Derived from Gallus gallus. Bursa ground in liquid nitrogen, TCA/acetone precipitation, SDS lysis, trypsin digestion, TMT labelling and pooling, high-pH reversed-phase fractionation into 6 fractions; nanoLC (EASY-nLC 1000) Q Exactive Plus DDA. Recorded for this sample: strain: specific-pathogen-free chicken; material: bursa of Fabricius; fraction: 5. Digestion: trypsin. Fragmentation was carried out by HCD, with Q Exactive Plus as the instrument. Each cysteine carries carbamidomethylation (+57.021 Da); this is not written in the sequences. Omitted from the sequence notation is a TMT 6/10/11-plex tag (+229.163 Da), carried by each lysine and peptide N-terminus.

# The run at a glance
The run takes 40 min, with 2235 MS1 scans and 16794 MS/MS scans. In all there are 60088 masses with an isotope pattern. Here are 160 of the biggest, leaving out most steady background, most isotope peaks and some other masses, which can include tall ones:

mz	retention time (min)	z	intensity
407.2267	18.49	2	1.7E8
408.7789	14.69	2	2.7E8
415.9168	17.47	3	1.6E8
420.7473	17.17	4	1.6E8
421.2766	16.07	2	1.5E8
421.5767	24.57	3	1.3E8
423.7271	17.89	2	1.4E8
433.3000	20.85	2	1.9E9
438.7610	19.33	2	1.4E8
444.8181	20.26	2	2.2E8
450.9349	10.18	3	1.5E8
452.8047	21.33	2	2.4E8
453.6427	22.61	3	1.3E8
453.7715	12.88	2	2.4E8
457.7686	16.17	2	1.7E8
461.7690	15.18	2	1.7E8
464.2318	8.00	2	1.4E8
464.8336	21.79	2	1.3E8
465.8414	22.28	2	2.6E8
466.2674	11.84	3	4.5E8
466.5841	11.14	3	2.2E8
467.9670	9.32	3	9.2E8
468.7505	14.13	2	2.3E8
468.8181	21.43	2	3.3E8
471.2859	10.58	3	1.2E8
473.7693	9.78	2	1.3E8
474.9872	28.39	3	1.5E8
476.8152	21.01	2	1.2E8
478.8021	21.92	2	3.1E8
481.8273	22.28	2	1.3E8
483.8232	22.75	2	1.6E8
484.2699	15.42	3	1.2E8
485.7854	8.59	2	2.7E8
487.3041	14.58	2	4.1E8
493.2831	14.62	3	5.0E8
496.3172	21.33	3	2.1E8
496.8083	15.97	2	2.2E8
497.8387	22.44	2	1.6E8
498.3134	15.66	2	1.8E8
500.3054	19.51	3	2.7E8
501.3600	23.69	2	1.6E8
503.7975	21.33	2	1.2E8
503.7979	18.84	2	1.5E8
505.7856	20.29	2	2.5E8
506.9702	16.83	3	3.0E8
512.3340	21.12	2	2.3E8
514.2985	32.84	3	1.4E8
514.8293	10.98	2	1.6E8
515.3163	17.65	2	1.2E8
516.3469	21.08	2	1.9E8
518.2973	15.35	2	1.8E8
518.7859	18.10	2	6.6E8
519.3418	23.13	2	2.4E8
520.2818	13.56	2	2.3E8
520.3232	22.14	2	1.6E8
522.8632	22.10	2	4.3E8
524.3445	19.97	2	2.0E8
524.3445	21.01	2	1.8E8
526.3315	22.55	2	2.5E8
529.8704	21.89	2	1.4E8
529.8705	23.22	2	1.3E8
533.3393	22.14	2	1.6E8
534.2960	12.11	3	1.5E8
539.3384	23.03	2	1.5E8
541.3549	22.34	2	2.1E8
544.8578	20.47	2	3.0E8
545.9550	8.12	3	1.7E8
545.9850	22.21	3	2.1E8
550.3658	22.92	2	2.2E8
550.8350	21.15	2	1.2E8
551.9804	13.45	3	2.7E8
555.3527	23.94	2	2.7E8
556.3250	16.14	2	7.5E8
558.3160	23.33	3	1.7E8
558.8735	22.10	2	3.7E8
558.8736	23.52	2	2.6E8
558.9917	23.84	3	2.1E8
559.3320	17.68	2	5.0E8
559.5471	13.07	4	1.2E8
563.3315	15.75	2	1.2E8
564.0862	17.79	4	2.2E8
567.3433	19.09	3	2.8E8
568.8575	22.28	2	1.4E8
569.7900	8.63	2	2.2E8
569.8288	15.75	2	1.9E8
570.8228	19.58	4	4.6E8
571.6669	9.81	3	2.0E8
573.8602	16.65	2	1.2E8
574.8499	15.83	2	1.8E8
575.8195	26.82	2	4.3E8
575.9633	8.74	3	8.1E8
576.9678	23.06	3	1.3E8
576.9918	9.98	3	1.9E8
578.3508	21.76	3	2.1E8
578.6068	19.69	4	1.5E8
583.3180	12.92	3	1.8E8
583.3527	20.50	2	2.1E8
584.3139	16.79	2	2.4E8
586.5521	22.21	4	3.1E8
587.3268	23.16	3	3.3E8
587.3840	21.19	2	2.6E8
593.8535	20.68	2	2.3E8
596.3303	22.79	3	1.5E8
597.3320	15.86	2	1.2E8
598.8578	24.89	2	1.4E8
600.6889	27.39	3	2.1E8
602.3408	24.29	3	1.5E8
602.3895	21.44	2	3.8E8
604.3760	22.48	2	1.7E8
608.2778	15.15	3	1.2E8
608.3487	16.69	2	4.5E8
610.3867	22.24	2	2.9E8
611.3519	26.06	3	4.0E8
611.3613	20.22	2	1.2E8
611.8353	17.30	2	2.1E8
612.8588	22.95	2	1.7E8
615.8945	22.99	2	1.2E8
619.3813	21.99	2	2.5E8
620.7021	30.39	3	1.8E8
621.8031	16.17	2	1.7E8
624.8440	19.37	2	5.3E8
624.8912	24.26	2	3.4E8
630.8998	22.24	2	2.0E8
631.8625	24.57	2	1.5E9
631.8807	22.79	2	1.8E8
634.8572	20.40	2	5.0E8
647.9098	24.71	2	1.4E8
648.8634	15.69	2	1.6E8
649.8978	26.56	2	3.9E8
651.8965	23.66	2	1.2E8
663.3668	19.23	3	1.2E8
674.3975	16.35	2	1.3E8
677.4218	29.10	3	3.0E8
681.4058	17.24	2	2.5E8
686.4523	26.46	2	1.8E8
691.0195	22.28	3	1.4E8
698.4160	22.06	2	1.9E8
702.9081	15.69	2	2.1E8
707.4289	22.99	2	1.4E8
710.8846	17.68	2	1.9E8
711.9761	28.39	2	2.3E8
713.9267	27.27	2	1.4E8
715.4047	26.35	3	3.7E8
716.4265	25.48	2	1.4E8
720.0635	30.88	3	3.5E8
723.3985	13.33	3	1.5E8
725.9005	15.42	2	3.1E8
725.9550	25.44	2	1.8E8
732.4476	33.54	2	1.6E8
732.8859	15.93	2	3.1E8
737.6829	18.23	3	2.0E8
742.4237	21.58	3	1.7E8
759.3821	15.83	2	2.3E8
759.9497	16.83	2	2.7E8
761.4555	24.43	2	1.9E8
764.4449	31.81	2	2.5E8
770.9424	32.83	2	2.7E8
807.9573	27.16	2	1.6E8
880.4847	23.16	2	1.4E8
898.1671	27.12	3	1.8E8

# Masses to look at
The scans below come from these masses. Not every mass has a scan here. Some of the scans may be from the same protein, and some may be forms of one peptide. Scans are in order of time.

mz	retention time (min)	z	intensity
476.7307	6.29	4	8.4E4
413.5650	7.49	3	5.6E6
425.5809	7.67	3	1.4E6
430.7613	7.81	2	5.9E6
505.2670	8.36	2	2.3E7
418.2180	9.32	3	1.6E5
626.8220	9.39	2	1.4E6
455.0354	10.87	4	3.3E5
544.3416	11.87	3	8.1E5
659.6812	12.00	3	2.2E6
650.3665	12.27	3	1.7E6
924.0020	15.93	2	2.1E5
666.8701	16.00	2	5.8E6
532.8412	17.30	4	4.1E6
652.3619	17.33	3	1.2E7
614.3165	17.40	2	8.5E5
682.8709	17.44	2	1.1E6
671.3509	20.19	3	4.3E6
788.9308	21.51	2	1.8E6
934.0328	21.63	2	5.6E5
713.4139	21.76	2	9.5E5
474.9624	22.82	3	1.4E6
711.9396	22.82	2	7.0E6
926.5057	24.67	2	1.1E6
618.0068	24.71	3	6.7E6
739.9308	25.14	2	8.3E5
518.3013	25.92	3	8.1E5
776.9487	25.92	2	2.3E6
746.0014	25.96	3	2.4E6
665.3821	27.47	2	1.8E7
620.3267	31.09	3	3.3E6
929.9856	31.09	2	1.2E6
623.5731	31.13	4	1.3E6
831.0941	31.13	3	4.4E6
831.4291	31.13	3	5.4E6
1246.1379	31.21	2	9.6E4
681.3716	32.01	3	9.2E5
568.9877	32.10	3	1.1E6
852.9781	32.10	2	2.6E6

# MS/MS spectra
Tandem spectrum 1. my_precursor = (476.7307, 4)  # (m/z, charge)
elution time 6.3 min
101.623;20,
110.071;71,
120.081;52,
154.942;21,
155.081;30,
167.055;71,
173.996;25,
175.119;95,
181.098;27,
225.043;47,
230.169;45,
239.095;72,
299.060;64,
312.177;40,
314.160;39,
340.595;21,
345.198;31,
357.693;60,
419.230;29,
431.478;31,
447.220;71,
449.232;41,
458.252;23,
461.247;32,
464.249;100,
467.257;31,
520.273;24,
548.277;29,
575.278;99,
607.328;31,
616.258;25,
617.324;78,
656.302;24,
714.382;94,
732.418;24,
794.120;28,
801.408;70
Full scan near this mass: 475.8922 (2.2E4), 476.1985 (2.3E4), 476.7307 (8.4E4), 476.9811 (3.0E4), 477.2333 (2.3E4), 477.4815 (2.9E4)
Labelled peaks: 175.119 [y1], 312.177 [y2], 449.232 [y3], 520.273 [y4], 617.324 [y5], 714.382 [y6], 357.693 [y6++], 801.408 [y7], 447.220 [b2], 575.278 [b3], 419.230 [a2], 155.081 [int(PG)], 110.071 [imm. H], 230.169 [cleaved tag]
First choice: GCQPGSTGESPPAHHR, probability 99%

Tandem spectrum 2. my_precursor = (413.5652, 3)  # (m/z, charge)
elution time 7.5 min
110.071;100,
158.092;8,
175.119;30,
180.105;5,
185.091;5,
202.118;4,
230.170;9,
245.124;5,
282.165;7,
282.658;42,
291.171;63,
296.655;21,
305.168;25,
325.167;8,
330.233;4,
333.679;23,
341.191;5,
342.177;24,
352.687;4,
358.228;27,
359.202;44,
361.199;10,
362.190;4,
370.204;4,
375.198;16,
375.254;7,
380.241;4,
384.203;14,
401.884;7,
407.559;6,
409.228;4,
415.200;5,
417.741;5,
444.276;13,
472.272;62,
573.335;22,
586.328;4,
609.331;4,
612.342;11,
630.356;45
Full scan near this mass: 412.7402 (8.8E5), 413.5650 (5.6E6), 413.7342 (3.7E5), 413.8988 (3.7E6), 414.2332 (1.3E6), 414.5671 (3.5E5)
Labelled peaks: 175.119 [y1], 359.202 [y3], 180.105 [y3++], 573.335 [y5], 630.356 [y6], 358.228 [b1], 472.272 [b2], 609.331 [b3], 305.168 [b3++], 333.679 [b4++], 384.203 [b5++], 158.092 [y1-NH3], 245.124 [y2-NH3], 341.191 [y3-H2O], 342.177 [y3-NH3], 612.342 [y6-H2O], 296.655 [b3-NH3++], 325.167 [b4-NH3++], 375.198 [b5-H2O++], 330.233 [a1], 444.276 [a2], 407.559 [p-H2O+++], 185.091 [int(PS)], 110.071 [imm. H], 230.170 [cleaved tag]
First choice: QNHGTLPSR, probability 99%

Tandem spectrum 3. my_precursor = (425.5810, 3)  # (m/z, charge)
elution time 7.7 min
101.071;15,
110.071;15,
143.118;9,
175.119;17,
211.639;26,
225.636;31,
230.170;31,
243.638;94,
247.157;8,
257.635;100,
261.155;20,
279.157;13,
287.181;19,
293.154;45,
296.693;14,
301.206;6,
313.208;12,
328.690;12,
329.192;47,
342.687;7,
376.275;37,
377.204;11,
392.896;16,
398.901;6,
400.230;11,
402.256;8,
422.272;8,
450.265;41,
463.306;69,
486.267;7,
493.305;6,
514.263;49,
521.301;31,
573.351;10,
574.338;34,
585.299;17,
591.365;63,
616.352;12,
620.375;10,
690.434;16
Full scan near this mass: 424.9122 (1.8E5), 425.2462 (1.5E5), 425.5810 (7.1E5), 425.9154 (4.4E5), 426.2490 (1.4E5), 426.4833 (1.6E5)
Labelled peaks: 376.275 [y1], 463.306 [y2], 591.365 [y3], 690.434 [y4], 377.204 [b1], 514.263 [b2], 257.635 [b2++], 585.299 [b3], 293.154 [b3++], 342.687 [b4++], 573.351 [y3-H2O], 574.338 [y3-NH3], 287.181 [y3-H2O++], 450.265 [b2-CH4SO], 521.301 [b3-CH4SO], 620.375 [b4-CH4SO], 486.267 [a2], 101.071 [imm. Q], 110.071 [imm. H], 230.170 [cleaved tag]
First choice: M[Oxidation]HAVQSK, probability 99%

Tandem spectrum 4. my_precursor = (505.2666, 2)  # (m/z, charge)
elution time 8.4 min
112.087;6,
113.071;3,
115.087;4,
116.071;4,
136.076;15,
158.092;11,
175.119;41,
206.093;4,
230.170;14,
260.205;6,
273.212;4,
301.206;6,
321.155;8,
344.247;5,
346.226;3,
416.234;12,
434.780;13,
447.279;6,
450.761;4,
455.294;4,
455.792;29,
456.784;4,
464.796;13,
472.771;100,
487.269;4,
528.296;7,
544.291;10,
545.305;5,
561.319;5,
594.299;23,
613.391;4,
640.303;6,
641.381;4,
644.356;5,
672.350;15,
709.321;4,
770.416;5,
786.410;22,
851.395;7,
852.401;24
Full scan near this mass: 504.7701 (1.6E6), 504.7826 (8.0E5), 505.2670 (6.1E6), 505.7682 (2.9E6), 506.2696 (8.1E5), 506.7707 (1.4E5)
Labelled peaks: 175.119 [y1], 594.299 [y5], 709.321 [y6], 301.206 [b1], 416.234 [b2], 487.269 [b3], 544.291 [b4], 672.350 [b5], 158.092 [y1-NH3], 321.155 [y2-NH3], 273.212 [a1], 644.356 [a5], 112.087 [imm. R-NH3], 136.076 [imm. Y], 230.170 [cleaved tag]
First choice: ADAGQYR, probability 99%

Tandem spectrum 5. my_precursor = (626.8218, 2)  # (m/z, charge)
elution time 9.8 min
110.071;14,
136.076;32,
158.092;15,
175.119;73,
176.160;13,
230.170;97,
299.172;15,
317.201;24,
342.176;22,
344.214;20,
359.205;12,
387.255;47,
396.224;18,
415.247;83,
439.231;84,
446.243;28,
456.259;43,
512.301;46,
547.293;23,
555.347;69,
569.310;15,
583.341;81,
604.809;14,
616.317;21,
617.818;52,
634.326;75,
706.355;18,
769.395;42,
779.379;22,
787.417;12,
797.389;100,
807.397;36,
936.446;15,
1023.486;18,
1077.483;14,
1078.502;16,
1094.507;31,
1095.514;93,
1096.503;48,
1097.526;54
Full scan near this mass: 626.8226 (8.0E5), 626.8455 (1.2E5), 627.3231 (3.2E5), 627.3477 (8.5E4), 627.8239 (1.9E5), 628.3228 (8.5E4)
Labelled peaks: 175.119 [y1], 359.205 [y3], 456.259 [y4], 706.355 [y6], 807.397 [y7], 936.446 [y8], 317.201 [b1], 446.243 [b2], 547.293 [b3], 634.326 [b4], 797.389 [b5], 158.092 [y1-NH3], 342.176 [y3-NH3], 439.231 [y4-NH3], 616.317 [b4-H2O], 779.379 [b5-H2O], 769.395 [a5], 617.818 [p-H2O++], 136.076 [imm. Y], 230.170 [cleaved tag]
First choice: SETSYPPSR, probability 99%

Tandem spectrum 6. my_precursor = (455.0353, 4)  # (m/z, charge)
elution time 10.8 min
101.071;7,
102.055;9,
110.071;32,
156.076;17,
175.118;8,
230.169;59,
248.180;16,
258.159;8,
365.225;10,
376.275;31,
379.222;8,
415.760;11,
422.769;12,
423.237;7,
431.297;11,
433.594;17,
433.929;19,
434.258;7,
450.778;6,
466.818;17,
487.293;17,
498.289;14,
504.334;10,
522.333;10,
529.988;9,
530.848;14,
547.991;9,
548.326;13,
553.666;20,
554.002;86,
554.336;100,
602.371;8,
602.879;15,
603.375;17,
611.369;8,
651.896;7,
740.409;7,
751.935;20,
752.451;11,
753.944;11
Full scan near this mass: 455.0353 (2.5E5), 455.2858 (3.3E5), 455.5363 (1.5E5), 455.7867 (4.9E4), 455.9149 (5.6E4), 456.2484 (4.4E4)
Labelled peaks: 376.275 [y1], 504.334 [y2], 431.297 [y3++], 466.818 [y4++], 530.848 [y5++], 258.159 [b2++], 379.222 [b4++], 522.333 [y5-NH3++], 498.289 [b2-NH3], 611.369 [b3-NH3], 740.409 [b4-NH3], 450.778 [p-NH3++++], 101.071 [imm. Q], 102.055 [imm. E], 230.169 [cleaved tag]
First choice: ERLEQAKQK, probability 99%

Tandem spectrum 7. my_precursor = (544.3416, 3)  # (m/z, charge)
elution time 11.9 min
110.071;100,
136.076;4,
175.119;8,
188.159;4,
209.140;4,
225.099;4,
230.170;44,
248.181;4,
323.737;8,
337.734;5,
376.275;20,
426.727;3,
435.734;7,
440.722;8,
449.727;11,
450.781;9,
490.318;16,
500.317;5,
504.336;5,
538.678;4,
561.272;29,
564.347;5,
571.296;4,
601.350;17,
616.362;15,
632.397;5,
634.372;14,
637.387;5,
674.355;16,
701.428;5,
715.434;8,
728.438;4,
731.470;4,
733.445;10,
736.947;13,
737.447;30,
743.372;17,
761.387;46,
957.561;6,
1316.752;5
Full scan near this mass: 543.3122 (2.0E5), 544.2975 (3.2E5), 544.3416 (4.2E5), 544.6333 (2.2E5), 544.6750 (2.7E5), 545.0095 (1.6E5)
Labelled peaks: 376.275 [y1], 504.336 [y2], 632.397 [y3], 731.470 [y4], 957.561 [y6], 337.734 [b2++], 450.781 [b4++], 500.317 [b5++], 564.347 [b6++], 230.170 [cleaved tag]
First choice: SKPEVQQK, probability 90%

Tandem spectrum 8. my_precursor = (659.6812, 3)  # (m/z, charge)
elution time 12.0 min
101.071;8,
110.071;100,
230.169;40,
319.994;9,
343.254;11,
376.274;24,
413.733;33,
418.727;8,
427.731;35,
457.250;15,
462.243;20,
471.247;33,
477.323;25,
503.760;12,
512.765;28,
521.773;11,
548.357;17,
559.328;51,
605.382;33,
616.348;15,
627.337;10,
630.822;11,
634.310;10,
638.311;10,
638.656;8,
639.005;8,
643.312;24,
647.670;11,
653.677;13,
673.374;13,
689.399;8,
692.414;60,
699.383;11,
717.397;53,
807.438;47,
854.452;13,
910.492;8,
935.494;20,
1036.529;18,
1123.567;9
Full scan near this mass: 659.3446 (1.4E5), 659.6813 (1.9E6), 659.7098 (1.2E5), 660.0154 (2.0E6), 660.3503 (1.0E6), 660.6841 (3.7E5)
Labelled peaks: 376.274 [y1], 477.323 [y2], 548.357 [y3], 605.382 [y4], 692.414 [y5], 807.438 [y6], 935.494 [y7], 1123.567 [y9], 630.822 [y10++], 343.254 [b1], 559.328 [b3], 616.348 [b4], 717.397 [b5], 854.452 [b6], 427.731 [b6++], 471.247 [b7++], 521.773 [b8++], 643.312 [b10++], 699.383 [b5-H2O], 418.727 [b6-H2O++], 462.243 [b7-H2O++], 512.765 [b8-H2O++], 634.310 [b10-H2O++], 689.399 [a5], 653.677 [p-H2O+++], 101.071 [imm. Q], 110.071 [imm. H], 230.169 [cleaved tag]
First choice: LTN[Deamidated]GTHSTQDSGATK, probability 98%

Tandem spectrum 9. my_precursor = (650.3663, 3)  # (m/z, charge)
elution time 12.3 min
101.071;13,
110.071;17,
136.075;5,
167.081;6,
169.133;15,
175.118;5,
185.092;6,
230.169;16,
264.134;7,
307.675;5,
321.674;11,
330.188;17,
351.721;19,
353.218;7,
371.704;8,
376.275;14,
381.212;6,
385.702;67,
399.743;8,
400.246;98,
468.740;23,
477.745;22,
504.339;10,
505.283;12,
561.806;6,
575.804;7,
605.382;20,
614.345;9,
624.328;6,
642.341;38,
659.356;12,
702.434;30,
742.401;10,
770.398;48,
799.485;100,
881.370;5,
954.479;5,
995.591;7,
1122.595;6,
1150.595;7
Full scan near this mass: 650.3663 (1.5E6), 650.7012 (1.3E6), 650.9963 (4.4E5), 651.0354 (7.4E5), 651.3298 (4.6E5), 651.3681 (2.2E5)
Labelled peaks: 376.275 [y1], 605.382 [y3], 702.434 [y4], 351.721 [y4++], 799.485 [y5], 400.246 [y5++], 505.283 [b3], 642.341 [b4], 321.674 [b4++], 770.398 [b5], 385.702 [b5++], 954.479 [b7], 477.745 [b7++], 1150.595 [b9], 575.804 [b9++], 624.328 [b10++], 468.740 [b7-H2O++], 614.345 [a4], 742.401 [a5], 167.081 [int(PS-H2O)], 185.092 [int(PS)], 381.212 [int(PSPV)], 101.071 [imm. Q], 110.071 [imm. H], 230.169 [cleaved tag]
First choice: STSHQPSPVPPTQK, probability 99%

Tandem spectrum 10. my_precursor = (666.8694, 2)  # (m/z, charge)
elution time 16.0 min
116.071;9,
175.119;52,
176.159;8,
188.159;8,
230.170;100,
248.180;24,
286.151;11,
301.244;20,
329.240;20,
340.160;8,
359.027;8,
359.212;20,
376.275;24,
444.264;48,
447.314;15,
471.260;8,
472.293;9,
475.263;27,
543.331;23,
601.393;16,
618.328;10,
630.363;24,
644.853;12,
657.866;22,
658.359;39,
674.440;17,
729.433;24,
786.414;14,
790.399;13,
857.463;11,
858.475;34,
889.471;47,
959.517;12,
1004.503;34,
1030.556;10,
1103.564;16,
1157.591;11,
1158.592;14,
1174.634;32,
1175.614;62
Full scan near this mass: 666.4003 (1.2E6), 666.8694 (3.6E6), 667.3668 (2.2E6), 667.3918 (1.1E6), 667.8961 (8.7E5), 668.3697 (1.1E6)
Labelled peaks: 175.119 [y1], 475.263 [y4], 790.399 [y7], 889.471 [y8], 1004.503 [y9], 329.240 [b1], 444.264 [b2], 543.331 [b3], 630.363 [b4], 729.433 [b5], 858.475 [b6], 959.517 [b7], 1030.556 [b8], 286.151 [y2-NH3], 301.244 [a1], 657.866 [p-H2O++], 658.359 [p-NH3++], 230.170 [cleaved tag]
First choice: VDVSVETAQR, probability 99%

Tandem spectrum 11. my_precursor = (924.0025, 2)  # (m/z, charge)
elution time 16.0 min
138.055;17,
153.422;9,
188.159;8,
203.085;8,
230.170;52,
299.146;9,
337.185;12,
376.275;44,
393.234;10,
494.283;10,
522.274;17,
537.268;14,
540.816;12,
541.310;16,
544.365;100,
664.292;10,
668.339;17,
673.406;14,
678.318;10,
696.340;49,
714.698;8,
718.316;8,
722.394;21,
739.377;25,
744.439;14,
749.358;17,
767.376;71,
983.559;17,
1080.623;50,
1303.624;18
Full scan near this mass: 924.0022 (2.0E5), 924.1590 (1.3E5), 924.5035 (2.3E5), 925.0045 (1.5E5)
Labelled peaks: 376.275 [y1], 544.365 [y3], 673.406 [y4], 744.439 [y5], 983.559 [y8], 1080.623 [y9], 540.816 [y9++], 393.234 [b1], 522.274 [b2], 696.340 [b4], 767.376 [b5], 1303.624 [b11], 749.358 [b5-H2O], 494.283 [a2], 668.339 [a4], 739.377 [a5], 337.185 [int(APPA)], 537.268 [int(PPAAAE)], 230.170 [cleaved tag]
First choice: YESSAPPAAAEPAK, probability 99%

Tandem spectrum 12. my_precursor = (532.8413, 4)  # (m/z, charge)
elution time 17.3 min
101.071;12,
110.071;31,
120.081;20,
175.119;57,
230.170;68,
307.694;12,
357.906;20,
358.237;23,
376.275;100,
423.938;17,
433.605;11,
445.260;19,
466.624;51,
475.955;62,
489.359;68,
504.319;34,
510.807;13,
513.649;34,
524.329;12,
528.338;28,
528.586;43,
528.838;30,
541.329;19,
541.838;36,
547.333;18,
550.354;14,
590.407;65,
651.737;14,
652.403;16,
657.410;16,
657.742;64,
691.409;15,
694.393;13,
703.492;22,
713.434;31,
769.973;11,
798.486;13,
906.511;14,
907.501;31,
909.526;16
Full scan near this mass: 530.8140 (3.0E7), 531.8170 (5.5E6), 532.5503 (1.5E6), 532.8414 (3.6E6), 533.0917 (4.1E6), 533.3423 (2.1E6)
Labelled peaks: 376.275 [y1], 489.359 [y2], 590.407 [y3], 703.492 [y4], 307.694 [b3++], 550.354 [b5++], 713.434 [b8++], 475.955 [b8+++], 769.973 [b9++], 513.649 [b9+++], 547.333 [b10+++], 541.838 [b5-NH3++], 528.338 [p-H2O++++], 528.586 [p-NH3++++], 101.071 [imm. Q], 230.170 [cleaved tag], 528.838 [p-NH3++++ M+1]
First choice: RVEQKPTQLTLK, probability 99%

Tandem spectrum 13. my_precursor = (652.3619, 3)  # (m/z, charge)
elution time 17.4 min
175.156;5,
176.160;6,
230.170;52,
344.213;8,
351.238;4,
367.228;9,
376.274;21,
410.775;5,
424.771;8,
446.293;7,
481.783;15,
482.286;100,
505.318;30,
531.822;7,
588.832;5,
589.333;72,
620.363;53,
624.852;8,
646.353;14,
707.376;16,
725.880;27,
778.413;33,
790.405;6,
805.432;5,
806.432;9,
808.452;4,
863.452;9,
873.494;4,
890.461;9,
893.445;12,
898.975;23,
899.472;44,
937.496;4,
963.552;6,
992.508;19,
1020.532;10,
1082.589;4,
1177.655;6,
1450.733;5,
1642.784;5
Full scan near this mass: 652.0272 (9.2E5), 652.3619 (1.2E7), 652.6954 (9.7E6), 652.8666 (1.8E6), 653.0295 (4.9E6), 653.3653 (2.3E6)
Labelled peaks: 376.274 [y1], 505.318 [y2], 707.376 [y4], 778.413 [y5], 893.445 [y6], 992.508 [y7], 806.432 [y10++], 344.213 [b1], 351.238 [b2++], 424.771 [b3++], 482.286 [b4++], 531.822 [b5++], 1177.655 [b6], 589.333 [b6++], 624.852 [b7++], 725.880 [b9++], 790.405 [b10++], 646.353 [p-H2O+++], 620.363 [int(KFD)], 230.170 [cleaved tag]
First choice: NKFDVDASDEK, probability 99%

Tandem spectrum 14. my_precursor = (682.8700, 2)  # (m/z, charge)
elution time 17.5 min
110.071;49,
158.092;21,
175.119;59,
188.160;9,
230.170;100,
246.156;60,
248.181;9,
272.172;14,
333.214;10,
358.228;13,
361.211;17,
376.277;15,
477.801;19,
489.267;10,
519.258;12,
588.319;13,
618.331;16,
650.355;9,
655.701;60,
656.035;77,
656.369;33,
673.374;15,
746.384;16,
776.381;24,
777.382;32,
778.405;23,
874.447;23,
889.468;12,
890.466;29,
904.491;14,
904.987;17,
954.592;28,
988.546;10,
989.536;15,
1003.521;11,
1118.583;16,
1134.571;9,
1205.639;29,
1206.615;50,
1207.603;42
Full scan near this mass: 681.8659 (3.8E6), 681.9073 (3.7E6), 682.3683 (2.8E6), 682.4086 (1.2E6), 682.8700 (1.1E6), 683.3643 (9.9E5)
Labelled peaks: 175.119 [y1], 246.156 [y2], 361.211 [b1], 489.267 [b2], 776.381 [b5], 889.468 [b6], 988.546 [b7], 158.092 [y1-NH3], 333.214 [a1], 230.170 [cleaved tag], 777.382 [b5 M+1], 890.466 [b6 M+1]
First choice: MQSAELVEAR selected as M+2, probability 99%

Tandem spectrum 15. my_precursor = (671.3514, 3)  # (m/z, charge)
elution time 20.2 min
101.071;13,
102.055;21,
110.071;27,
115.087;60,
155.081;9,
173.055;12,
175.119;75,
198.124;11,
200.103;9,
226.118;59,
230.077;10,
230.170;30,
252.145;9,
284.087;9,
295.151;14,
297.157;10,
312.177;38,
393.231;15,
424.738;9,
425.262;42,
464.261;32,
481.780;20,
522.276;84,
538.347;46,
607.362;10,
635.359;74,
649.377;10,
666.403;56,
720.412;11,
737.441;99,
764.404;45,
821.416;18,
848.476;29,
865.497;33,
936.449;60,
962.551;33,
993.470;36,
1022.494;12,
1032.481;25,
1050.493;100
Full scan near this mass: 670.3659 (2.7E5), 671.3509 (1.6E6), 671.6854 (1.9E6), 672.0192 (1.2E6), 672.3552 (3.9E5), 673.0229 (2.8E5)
Labelled peaks: 175.119 [y1], 312.177 [y2], 425.262 [y3], 538.347 [y4], 666.403 [y5], 737.441 [y6], 865.497 [y7], 962.551 [y8], 481.780 [y8++], 393.231 [b1], 522.276 [b2], 635.359 [b3], 764.404 [b4], 821.416 [b5], 936.449 [b6], 993.470 [b7], 1050.493 [b8], 295.151 [y2-NH3], 649.377 [y5-NH3], 720.412 [y6-NH3], 848.476 [y7-NH3], 424.738 [y7-NH3++], 1032.481 [b8-H2O], 607.362 [a3], 1022.494 [a8], 155.081 [int(GP)], 173.055 [int(GN[Deamidated])], 198.124 [int(PQ-CO)], 200.103 [int(QA)], 226.118 [int(PQ)], 230.077 [int(GN[Deamidated]G)], 297.157 [int(PQA)], 101.071 [imm. Q], 102.055 [imm. E], 110.071 [imm. H], 230.170 [cleaved tag]
First choice: YEIEGN[Deamidated]GGPQAQLLHR, probability 98%

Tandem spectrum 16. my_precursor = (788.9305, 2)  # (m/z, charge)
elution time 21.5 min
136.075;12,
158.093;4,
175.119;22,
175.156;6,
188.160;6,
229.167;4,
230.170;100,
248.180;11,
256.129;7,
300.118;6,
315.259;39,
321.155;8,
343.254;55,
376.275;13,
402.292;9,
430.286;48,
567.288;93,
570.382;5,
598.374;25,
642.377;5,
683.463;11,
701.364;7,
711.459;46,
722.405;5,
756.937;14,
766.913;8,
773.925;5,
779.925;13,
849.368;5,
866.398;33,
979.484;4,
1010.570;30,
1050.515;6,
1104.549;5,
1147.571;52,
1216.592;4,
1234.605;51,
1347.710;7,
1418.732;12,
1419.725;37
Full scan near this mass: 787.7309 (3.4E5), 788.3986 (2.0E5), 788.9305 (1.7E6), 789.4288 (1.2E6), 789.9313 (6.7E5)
Labelled peaks: 175.119 [y1], 567.288 [y5], 866.398 [y8], 979.484 [y9], 1050.515 [y10], 1147.571 [y11], 1234.605 [y12], 343.254 [b1], 430.286 [b2], 598.374 [b4], 711.459 [b5], 1010.570 [b8], 158.093 [y1-NH3], 321.155 [y2-NH3], 849.368 [y8-NH3], 1216.592 [y12-H2O], 315.259 [a1], 402.292 [a2], 570.382 [a4], 683.463 [a5], 779.925 [p-H2O++], 256.129 [int(SPA)], 300.118 [int(PSD)], 136.075 [imm. Y], 230.170 [cleaved tag]
First choice: ISPALPSDAGTYR, probability 99%

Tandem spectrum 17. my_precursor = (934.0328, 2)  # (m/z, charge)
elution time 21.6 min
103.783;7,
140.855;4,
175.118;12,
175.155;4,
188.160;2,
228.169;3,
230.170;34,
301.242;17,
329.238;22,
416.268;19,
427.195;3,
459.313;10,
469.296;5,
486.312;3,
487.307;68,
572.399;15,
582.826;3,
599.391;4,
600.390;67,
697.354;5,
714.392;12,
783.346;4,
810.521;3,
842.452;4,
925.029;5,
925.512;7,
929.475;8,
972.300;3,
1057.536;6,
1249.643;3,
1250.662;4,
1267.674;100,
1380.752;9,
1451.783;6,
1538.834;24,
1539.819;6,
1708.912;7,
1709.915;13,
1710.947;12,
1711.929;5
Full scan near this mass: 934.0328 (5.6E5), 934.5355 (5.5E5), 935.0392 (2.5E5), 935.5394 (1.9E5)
Labelled peaks: 175.118 [y1], 714.392 [y6], 842.452 [y7], 929.475 [y8], 1057.536 [y9], 1267.674 [y11], 1380.752 [y12], 1538.834 [y14], 329.238 [b1], 416.268 [b2], 487.307 [b3], 600.390 [b4], 810.521 [b6], 697.354 [y6-NH3], 469.296 [b3-H2O], 301.242 [a1], 459.313 [a3], 572.399 [a4], 925.029 [p-H2O++], 925.512 [p-NH3++], 427.195 [int(SQPN)], 230.170 [cleaved tag]
First choice: VSAIPIQSQPNSQIR, probability 98%

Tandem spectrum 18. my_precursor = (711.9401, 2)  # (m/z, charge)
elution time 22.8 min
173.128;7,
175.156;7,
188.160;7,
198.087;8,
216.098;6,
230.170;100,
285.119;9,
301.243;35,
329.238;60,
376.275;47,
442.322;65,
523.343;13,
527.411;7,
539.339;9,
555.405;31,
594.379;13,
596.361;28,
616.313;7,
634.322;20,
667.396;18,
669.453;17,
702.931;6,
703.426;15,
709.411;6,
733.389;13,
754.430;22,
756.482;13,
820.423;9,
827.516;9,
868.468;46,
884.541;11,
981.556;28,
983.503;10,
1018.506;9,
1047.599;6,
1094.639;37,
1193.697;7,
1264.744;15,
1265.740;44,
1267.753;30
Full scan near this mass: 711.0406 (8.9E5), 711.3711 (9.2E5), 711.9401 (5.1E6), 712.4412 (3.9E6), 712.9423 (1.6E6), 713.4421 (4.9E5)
Labelled peaks: 376.275 [y1], 539.339 [y2], 596.361 [y3], 667.396 [y4], 754.430 [y5], 868.468 [y6], 981.556 [y7], 1094.639 [y8], 329.238 [b1], 442.322 [b2], 555.405 [b3], 669.453 [b4], 756.482 [b5], 827.516 [b6], 884.541 [b7], 1047.599 [b8], 301.243 [a1], 527.411 [a3], 702.931 [p-H2O++], 703.426 [p-NH3++], 198.087 [int(SAG-H2O)], 216.098 [int(SAG)], 230.170 [cleaved tag]
First choice: VLINSAGYK, probability 99%
Looks chimeric with: ETSSVSQSISDADAFK, 3+, precursor 710.70. Ions: 523.343 [y2], 594.379 [y3], 634.322 [b4], 709.411 [y4], 733.389 [b5], 820.423 [b6]

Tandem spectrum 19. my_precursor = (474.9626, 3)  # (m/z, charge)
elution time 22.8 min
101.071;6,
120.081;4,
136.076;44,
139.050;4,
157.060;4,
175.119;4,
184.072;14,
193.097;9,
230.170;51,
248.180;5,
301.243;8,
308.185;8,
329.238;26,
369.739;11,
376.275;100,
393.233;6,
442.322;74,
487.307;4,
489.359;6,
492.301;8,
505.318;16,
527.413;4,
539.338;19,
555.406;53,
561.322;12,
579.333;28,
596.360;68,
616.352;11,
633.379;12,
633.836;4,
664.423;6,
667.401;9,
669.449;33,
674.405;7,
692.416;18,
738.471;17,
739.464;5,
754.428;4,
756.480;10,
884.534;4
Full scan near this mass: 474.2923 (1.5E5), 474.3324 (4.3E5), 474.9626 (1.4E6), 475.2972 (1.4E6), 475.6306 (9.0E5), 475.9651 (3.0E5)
The same neutral mass as scan 18, at another charge and at about the same time. Recurring here: that scan's b4, b5, b7, y1, y2, y3, y4 and y5.
Labelled peaks: 376.275 [y1], 539.338 [y2], 596.360 [y3], 667.401 [y4], 754.428 [y5], 329.238 [b1], 442.322 [b2], 555.406 [b3], 669.449 [b4], 756.480 [b5], 884.534 [b7], 579.333 [y3-NH3], 738.471 [b5-H2O], 301.243 [a1], 527.413 [a3], 136.076 [imm. Y], 230.170 [cleaved tag]
First choice: VLINSAGYK, probability 99%

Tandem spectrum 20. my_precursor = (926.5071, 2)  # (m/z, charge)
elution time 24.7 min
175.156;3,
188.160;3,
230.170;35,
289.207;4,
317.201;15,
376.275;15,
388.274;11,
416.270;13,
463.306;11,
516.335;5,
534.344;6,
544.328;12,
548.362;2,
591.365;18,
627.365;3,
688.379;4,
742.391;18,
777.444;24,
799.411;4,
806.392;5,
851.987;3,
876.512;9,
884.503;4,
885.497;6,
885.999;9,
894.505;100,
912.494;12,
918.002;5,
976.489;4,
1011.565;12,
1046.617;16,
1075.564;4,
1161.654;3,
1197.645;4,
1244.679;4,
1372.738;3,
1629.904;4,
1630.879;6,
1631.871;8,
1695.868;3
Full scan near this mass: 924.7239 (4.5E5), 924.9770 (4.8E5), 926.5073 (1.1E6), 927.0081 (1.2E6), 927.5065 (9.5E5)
Labelled peaks: 376.275 [y1], 463.306 [y2], 534.344 [y3], 591.365 [y4], 777.444 [y5], 876.512 [y6], 1046.617 [y8], 1161.654 [y9], 317.201 [b1], 416.270 [b2], 544.328 [b3], 806.392 [b5], 976.489 [b7], 1075.564 [b8], 1244.679 [y10-CH4SO], 1372.738 [y11-CH4SO], 627.365 [b4-CH4SO], 742.391 [b5-CH4SO], 799.411 [b6-CH4SO], 912.494 [b7-CH4SO], 1011.565 [b8-CH4SO], 1197.645 [b9-CH4SO], 289.207 [a1], 388.274 [a2], 516.335 [a3], 894.505 [p-CH4SO++], 230.170 [cleaved tag]
First choice: SVQM[Oxidation]DGLVWGASK, probability 99%

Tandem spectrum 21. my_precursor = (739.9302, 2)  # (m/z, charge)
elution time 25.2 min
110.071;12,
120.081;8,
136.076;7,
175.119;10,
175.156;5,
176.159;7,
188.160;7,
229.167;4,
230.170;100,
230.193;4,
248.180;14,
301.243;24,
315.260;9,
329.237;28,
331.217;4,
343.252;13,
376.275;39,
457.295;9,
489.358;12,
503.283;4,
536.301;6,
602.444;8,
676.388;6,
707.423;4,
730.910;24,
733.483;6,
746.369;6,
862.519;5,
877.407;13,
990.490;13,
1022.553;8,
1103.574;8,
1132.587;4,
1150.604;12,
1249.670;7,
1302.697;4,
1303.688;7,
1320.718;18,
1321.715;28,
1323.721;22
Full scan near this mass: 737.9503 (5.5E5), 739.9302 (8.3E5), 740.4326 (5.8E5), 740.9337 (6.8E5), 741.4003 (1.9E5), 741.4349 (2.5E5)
Labelled peaks: 376.275 [y1], 489.358 [y2], 602.444 [y3], 733.483 [y4], 862.519 [y5], 1022.553 [y6], 1150.604 [y7], 329.237 [b1], 457.295 [b2], 746.369 [b4], 877.407 [b5], 990.490 [b6], 1103.574 [b7], 301.243 [a1], 230.170 [cleaved tag]
First choice: VQCEMLLK, probability 99%

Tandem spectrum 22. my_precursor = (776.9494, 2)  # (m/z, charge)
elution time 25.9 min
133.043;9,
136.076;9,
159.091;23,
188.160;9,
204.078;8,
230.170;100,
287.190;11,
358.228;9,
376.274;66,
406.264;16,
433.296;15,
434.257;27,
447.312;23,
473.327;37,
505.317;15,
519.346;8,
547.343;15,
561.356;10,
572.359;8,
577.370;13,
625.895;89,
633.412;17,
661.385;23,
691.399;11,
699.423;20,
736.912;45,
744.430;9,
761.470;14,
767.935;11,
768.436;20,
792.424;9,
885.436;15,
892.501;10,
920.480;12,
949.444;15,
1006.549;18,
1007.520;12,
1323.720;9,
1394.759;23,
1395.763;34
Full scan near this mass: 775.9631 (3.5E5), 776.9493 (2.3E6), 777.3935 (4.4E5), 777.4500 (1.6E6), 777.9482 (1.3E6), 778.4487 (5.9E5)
Labelled peaks: 376.274 [y1], 447.312 [y2], 633.412 [y4], 761.470 [y5], 892.501 [y6], 1006.549 [y7], 287.190 [b1], 434.257 [b2], 547.343 [b3], 661.385 [b4], 792.424 [b5], 920.480 [b6], 1007.520 [b7], 406.264 [a2], 519.346 [a3], 767.935 [p-H2O++], 768.436 [p-NH3++], 230.170 [cleaved tag]
First choice: GFINMQSVAK, probability 99%

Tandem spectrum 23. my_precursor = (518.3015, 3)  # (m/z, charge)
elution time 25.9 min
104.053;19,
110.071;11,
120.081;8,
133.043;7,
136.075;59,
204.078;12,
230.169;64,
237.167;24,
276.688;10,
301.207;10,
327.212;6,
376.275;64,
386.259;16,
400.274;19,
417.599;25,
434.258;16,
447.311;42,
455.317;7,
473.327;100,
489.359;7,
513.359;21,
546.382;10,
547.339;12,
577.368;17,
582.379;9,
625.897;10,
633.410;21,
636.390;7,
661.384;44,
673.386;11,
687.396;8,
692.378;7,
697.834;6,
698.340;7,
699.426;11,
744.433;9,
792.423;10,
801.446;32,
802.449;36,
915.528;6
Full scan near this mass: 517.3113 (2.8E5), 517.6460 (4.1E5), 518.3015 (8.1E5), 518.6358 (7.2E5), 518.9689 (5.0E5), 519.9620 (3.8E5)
Same neutral mass as scan 22, in a different charge state and at about the same time. The peaks in common include scan 22's b2, b3, b4, b5, y1, y2 and y4.
Labelled peaks: 376.275 [y1], 447.311 [y2], 546.382 [y3], 633.410 [y4], 434.258 [b2], 547.339 [b3], 661.384 [b4], 792.423 [b5], 104.053 [imm. M], 120.081 [imm. F], 230.169 [cleaved tag]
First choice: GFINMQSVAK, probability 99%

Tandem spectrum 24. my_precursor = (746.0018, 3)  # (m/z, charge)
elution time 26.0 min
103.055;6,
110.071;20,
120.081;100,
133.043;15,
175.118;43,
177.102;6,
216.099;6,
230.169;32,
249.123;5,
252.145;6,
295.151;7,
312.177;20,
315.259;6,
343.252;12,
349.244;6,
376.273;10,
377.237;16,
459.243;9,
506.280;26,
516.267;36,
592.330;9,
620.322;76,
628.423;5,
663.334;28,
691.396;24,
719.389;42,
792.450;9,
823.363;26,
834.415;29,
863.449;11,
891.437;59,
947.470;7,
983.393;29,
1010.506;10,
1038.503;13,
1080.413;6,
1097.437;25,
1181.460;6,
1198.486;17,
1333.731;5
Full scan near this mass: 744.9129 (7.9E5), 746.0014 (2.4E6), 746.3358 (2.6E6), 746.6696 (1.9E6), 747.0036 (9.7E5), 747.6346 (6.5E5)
Labelled peaks: 175.118 [y1], 312.177 [y2], 459.243 [y3], 516.267 [y4], 663.334 [y5], 823.363 [y6], 983.393 [y7], 1097.437 [y8], 1198.486 [y9], 377.237 [b1], 506.280 [b2], 620.322 [b3], 719.389 [b4], 834.415 [b5], 891.437 [b6], 1038.503 [b7], 295.151 [y2-NH3], 1080.413 [y8-NH3], 1181.460 [y9-NH3], 349.244 [a1], 592.330 [a3], 691.396 [a4], 1010.506 [a7], 216.099 [int(TN)], 249.123 [int(FT)], 110.071 [imm. H], 120.081 [imm. F], 133.043 [imm. C(cam)], 230.169 [cleaved tag]
First choice: FENVN[Deamidated]GFTNCCFGFHR, probability 99%

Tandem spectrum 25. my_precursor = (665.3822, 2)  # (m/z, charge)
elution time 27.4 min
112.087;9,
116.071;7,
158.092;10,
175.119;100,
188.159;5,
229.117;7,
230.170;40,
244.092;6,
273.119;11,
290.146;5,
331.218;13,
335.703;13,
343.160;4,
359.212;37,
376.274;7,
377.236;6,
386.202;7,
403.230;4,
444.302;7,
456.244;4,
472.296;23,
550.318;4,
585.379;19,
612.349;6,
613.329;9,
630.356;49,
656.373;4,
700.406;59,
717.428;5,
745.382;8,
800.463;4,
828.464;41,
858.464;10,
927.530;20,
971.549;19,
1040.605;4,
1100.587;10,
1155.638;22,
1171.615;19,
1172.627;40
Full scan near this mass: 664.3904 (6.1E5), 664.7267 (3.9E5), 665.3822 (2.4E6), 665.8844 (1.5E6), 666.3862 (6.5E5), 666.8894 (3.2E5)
Labelled peaks: 175.119 [y1], 290.146 [y2], 403.230 [y3], 630.356 [y5], 745.382 [y6], 858.464 [y7], 971.549 [y8], 359.212 [b1], 472.296 [b2], 585.379 [b3], 700.406 [b4], 828.464 [b5], 927.530 [b6], 1155.638 [b8], 158.092 [y1-NH3], 273.119 [y2-NH3], 386.202 [y3-NH3], 612.349 [y5-H2O], 613.329 [y5-NH3], 331.218 [a1], 444.302 [a2], 656.373 [p-H2O++], 229.117 [int(ID)], 244.092 [int(DQ)], 343.160 [int(DQV)], 456.244 [int(IDQV)], 112.087 [imm. R-NH3], 230.170 [cleaved tag]
First choice: EIIDQVLDR, probability 99%

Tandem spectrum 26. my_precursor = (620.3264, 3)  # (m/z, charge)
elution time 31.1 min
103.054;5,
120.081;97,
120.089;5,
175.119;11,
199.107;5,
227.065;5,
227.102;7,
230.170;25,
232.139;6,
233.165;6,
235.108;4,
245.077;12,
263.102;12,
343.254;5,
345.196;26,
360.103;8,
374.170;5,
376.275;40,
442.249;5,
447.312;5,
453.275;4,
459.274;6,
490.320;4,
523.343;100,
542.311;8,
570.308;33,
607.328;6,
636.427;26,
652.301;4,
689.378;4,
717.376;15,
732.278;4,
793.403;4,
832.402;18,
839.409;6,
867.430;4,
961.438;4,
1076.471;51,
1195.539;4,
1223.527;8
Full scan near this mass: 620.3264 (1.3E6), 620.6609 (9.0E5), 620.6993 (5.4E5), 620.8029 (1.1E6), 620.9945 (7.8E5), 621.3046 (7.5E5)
Labelled peaks: 376.275 [y1], 523.343 [y2], 636.427 [y3], 345.196 [b1], 442.249 [b2], 570.308 [b3], 717.376 [b4], 832.402 [b5], 961.438 [b6], 1076.471 [b7], 542.311 [a3], 689.378 [a4], 227.065 [int(DE-H2O)], 235.108 [int(FD-CO)], 245.077 [int(DE)], 263.102 [int(FD)], 360.103 [int(DED)], 732.278 [int(PQFDED)], 120.081 [imm. F], 230.170 [cleaved tag]
First choice: DPQFDEDFIFK, probability 99%

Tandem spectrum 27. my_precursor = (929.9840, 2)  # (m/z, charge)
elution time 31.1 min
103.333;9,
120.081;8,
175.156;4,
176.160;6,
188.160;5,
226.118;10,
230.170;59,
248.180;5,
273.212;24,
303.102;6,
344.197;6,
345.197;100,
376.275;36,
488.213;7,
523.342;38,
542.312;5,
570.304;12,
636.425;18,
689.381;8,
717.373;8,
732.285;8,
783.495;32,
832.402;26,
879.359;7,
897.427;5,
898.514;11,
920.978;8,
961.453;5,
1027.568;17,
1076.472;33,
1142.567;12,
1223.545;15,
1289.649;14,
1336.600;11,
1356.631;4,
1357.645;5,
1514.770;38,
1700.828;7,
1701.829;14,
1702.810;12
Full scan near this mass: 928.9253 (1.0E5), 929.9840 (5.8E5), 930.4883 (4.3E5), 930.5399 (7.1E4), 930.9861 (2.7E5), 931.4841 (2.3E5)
The same neutral mass as scan 26, at another charge and at about the same time. Shared peaks include scan 26's b3, b4, b5, b6, b7, y1, y2 and y3.
Labelled peaks: 376.275 [y1], 523.342 [y2], 636.425 [y3], 783.495 [y4], 898.514 [y5], 1027.568 [y6], 1289.649 [y8], 1514.770 [y10], 345.197 [b1], 570.304 [b3], 717.373 [b4], 832.402 [b5], 961.453 [b6], 1076.472 [b7], 1223.545 [b8], 542.312 [a3], 689.381 [a4], 920.978 [p-H2O++], 226.118 [int(PQ)], 488.213 [int(PQFD)], 732.285 [int(PQFDED)], 120.081 [imm. F], 230.170 [cleaved tag]
First choice: DPQFDEDFIFK, probability 99%

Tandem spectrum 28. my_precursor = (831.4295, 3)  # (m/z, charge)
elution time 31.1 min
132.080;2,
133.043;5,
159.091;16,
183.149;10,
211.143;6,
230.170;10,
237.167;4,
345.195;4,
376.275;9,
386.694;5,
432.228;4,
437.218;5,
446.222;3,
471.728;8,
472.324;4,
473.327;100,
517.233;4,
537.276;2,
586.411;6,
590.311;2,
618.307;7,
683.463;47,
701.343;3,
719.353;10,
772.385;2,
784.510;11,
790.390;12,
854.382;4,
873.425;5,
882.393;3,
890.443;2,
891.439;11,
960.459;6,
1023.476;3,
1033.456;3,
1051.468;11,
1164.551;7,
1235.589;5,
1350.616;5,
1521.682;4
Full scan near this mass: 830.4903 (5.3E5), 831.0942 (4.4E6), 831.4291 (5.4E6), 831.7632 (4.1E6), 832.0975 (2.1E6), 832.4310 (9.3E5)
Labelled peaks: 376.275 [y1], 473.327 [y2], 237.167 [y2++], 586.411 [y3], 683.463 [y4], 784.510 [y5], 345.195 [b1], 432.228 [b2], 618.307 [b3], 719.353 [b4], 790.390 [b5], 891.439 [b6], 1051.468 [b7], 1164.551 [b8], 1235.589 [b9], 1350.616 [b10], 1521.682 [b12], 701.343 [b4-H2O], 772.385 [b5-H2O], 873.425 [b6-H2O], 1033.456 [b7-H2O], 590.311 [a3], 1023.476 [a7], 183.149 [int(PL-CO)], 211.143 [int(PL)], 133.043 [imm. C(cam)], 159.091 [imm. W], 230.170 [cleaved tag]
First choice: DSWTATCLADGNWTPLPK selected as M+1, probability 99%

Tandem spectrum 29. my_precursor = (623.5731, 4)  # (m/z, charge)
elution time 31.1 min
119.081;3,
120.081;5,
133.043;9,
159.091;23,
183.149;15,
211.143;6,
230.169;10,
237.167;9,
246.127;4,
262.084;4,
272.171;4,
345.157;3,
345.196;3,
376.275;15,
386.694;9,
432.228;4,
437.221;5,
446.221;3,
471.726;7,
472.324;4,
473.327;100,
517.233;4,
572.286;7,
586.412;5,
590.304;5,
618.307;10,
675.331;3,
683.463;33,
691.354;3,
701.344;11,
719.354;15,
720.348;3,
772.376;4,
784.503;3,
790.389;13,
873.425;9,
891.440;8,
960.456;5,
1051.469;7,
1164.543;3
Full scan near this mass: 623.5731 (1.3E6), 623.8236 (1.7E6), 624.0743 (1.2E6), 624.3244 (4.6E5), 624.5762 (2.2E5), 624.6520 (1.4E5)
Labelled peaks: 376.275 [y1], 473.327 [y2], 237.167 [y2++], 586.412 [y3], 683.463 [y4], 345.196 [b1], 432.228 [b2], 618.307 [b3], 719.354 [b4], 790.389 [b5], 891.440 [b6], 1051.469 [b7], 1164.543 [b8], 701.344 [b4-H2O], 772.376 [b5-H2O], 873.425 [b6-H2O], 183.149 [int(PL-CO)], 211.143 [int(PL)], 262.084 [int(TC)], 345.157 [int(CLA)], 133.043 [imm. C(cam)], 159.091 [imm. W], 230.169 [cleaved tag]
First choice: DSWTATCLADGNWTPLPK, probability 99%

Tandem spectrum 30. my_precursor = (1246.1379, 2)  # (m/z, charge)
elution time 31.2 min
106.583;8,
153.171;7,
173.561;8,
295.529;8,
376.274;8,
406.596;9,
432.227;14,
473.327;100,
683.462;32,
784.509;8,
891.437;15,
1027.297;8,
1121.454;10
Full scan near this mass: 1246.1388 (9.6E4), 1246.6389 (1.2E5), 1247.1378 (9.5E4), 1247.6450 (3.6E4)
The same neutral mass as scan 29, at another charge and at about the same time. The peaks in common include that scan's b2, b6, y1, y2 and y4.
Labelled peaks: 376.274 [y1], 473.327 [y2], 683.462 [y4], 784.509 [y5], 432.227 [b2], 891.437 [b6]
First choice: DSWTATCLADGNWTPLPK, probability 90%

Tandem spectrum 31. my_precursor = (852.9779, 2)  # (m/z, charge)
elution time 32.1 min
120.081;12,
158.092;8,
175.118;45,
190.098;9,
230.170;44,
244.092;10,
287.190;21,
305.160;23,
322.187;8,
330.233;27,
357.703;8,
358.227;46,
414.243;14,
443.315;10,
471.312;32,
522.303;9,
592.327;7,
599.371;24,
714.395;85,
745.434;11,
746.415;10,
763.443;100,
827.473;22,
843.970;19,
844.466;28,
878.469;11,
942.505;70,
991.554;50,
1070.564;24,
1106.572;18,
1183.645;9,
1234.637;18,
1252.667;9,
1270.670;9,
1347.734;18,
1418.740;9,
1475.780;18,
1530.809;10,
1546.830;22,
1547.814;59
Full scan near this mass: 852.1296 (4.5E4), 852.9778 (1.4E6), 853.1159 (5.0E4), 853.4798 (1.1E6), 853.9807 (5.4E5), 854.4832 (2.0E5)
Labelled peaks: 175.118 [y1], 322.187 [y2], 522.303 [y4], 763.443 [y6], 878.469 [y7], 991.554 [y8], 1106.572 [y9], 1234.637 [y10], 287.190 [b1], 358.227 [b2], 471.312 [b3], 599.371 [b4], 714.395 [b5], 827.473 [b6], 942.505 [b7], 1070.564 [b8], 1183.645 [b9], 1270.670 [b10], 158.092 [y1-NH3], 305.160 [y2-NH3], 745.434 [y6-H2O], 746.415 [y6-NH3], 1252.667 [b10-H2O], 330.233 [a2], 443.315 [a3], 843.970 [p-H2O++], 844.466 [p-NH3++], 244.092 [int(QD)], 120.081 [imm. F], 230.170 [cleaved tag]
First choice: GALQDIDQLSLFR, probability 99%

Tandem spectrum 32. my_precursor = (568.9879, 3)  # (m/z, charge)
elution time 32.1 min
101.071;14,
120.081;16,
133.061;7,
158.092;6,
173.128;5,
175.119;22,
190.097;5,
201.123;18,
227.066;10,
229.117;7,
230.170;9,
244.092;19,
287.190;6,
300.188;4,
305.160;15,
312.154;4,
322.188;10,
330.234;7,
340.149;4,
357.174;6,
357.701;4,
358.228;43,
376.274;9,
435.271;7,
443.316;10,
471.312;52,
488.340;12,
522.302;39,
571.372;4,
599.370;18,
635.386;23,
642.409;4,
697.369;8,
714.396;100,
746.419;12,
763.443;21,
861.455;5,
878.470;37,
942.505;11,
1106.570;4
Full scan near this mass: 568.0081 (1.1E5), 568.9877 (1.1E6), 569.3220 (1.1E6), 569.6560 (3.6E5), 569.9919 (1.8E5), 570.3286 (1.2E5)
The same neutral mass as scan 31, at another charge and at about the same time. Recurring here: that scan's b4, b5, b7, y1, y2, y4, y6 and y7.
Labelled peaks: 175.119 [y1], 322.188 [y2], 435.271 [y3], 522.302 [y4], 635.386 [y5], 763.443 [y6], 878.470 [y7], 287.190 [b1], 358.228 [b2], 471.312 [b3], 599.370 [b4], 714.396 [b5], 942.505 [b7], 158.092 [y1-NH3], 305.160 [y2-NH3], 746.419 [y6-NH3], 697.369 [b5-NH3], 330.234 [a2], 443.316 [a3], 571.372 [a4], 173.128 [int(LS-CO)], 201.123 [int(LS)], 229.117 [int(DI)], 244.092 [int(QD)], 357.174 [int(LQD)], 101.071 [imm. Q], 120.081 [imm. F], 230.170 [cleaved tag]
First choice: GALQDIDQLSLFR, probability 99%

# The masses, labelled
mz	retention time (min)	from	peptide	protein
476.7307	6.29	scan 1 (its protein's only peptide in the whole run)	GCQPGSTGESPPAHHR	LRRC75A (rests on one peptide)
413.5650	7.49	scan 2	QNHGTLPSR	HSPG2
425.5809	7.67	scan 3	M[Oxidation]HAVQSK	LAMA4
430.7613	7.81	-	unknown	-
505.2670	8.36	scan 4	ADAGQYR	HSPG2
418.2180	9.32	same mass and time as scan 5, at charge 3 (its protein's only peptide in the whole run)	SETSYPPSR	CLDN1 (rests on one peptide)
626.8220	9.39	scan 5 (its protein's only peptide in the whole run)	SETSYPPSR	CLDN1 (rests on one peptide)
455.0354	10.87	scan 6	ERLEQAKQK	LAMA4
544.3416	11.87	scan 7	SKPEVQQK	DIDO1
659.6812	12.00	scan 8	LTN[Deamidated]GTHSTQDSGATK	FAM129B
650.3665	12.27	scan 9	STSHQPSPVPPTQK	EEF1D
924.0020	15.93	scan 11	YESSAPPAAAEPAK	DIDO1
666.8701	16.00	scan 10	VDVSVETAQR	HSPG2
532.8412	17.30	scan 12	RVEQKPTQLTLK	DIDO1
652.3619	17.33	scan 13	NKFDVDASDEK	XRN2
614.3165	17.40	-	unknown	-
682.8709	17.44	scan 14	MQSAELVEAR selected as M+2	LAMA4
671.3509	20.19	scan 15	YEIEGN[Deamidated]GGPQAQLLHR	FAM129B
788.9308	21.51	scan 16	ISPALPSDAGTYR	HSPG2
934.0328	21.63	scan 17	VSAIPIQSQPNSQIR	DIDO1
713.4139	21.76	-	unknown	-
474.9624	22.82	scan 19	VLINSAGYK	FAM129B
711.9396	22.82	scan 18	VLINSAGYK	FAM129B
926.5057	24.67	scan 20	SVQM[Oxidation]DGLVWGASK	EEF1D
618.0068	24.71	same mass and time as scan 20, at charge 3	SVQM[Oxidation]DGLVWGASK	EEF1D
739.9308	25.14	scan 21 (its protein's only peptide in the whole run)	VQCEMLLK	INTS10 (rests on one peptide)
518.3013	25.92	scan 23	GFINMQSVAK	DIDO1
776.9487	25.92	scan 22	GFINMQSVAK	DIDO1
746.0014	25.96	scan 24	FENVN[Deamidated]GFTNCCFGFHR	ASNS
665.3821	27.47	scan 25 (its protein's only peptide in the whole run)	EIIDQVLDR	Tubulin alpha-5 chain (P09644) (rests on one peptide)
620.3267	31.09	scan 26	DPQFDEDFIFK	XRN2
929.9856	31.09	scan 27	DPQFDEDFIFK	XRN2
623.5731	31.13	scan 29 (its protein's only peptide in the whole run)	DSWTATCLADGNWTPLPK	Sushi domain-containing protein (A0A8V1ACY5) (rests on one peptide)
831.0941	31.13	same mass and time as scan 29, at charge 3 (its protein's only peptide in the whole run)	DSWTATCLADGNWTPLPK	Sushi domain-containing protein (A0A8V1ACY5) (rests on one peptide)
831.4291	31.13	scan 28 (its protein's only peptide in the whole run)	DSWTATCLADGNWTPLPK selected as M+1	Sushi domain-containing protein (A0A8V1ACY5) (rests on one peptide)
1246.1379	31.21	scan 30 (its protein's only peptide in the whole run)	DSWTATCLADGNWTPLPK	Sushi domain-containing protein (A0A8V1ACY5) (rests on one peptide)
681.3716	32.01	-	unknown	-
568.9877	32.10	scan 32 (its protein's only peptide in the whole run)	GALQDIDQLSLFR	ILVBL (rests on one peptide)
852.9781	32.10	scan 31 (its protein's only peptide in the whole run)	GALQDIDQLSLFR	ILVBL (rests on one peptide)

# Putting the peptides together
- Scans 2, 4, 10 and 16: 4 peptides of Basement membrane-specific heparan sulfate proteoglycan core protein (HSPG2, A0A8V0Z3S9). These scans cover residues 1791-1799, 2999-3008, 3152-3164 and 3341-3347 of its 4167 residues.
- Scans 3, 6 and 14: 3 peptides of Laminin subunit alpha-4 (LAMA4, A0A8V0YML3). These scans cover residues 707-713 and 721-739 of its 1673 residues.
- Scans 7, 11, 12, 17, 22 and 23: 5 peptides of Death-inducer obliterator 1 (DIDO1, A0A8V0ZVZ7). These scans cover residues 344-355, 840-854, 1069-1090 and 1249-1258 of its 2493 residues.
- Scans 8, 15, 18 and 19: 3 peptides of Niban apoptosis regulator 2 (FAM129B, A0A8V1AM04). These scans cover residues 88-103, 157-165 and 715-729 of its 940 residues.
- Scans 9 and 20: 2 peptides of Elongation factor 1-delta (EEF1D, A0A8V0Y744). These scans cover residues 573-586 and 685-697 of its 746 residues.
- Scans 13, 26 and 27: 2 peptides of 5'-3' exoribonuclease 2 (XRN2, Q5ZIP4). These scans cover residues 522-532 and 756-766 of its 949 residues.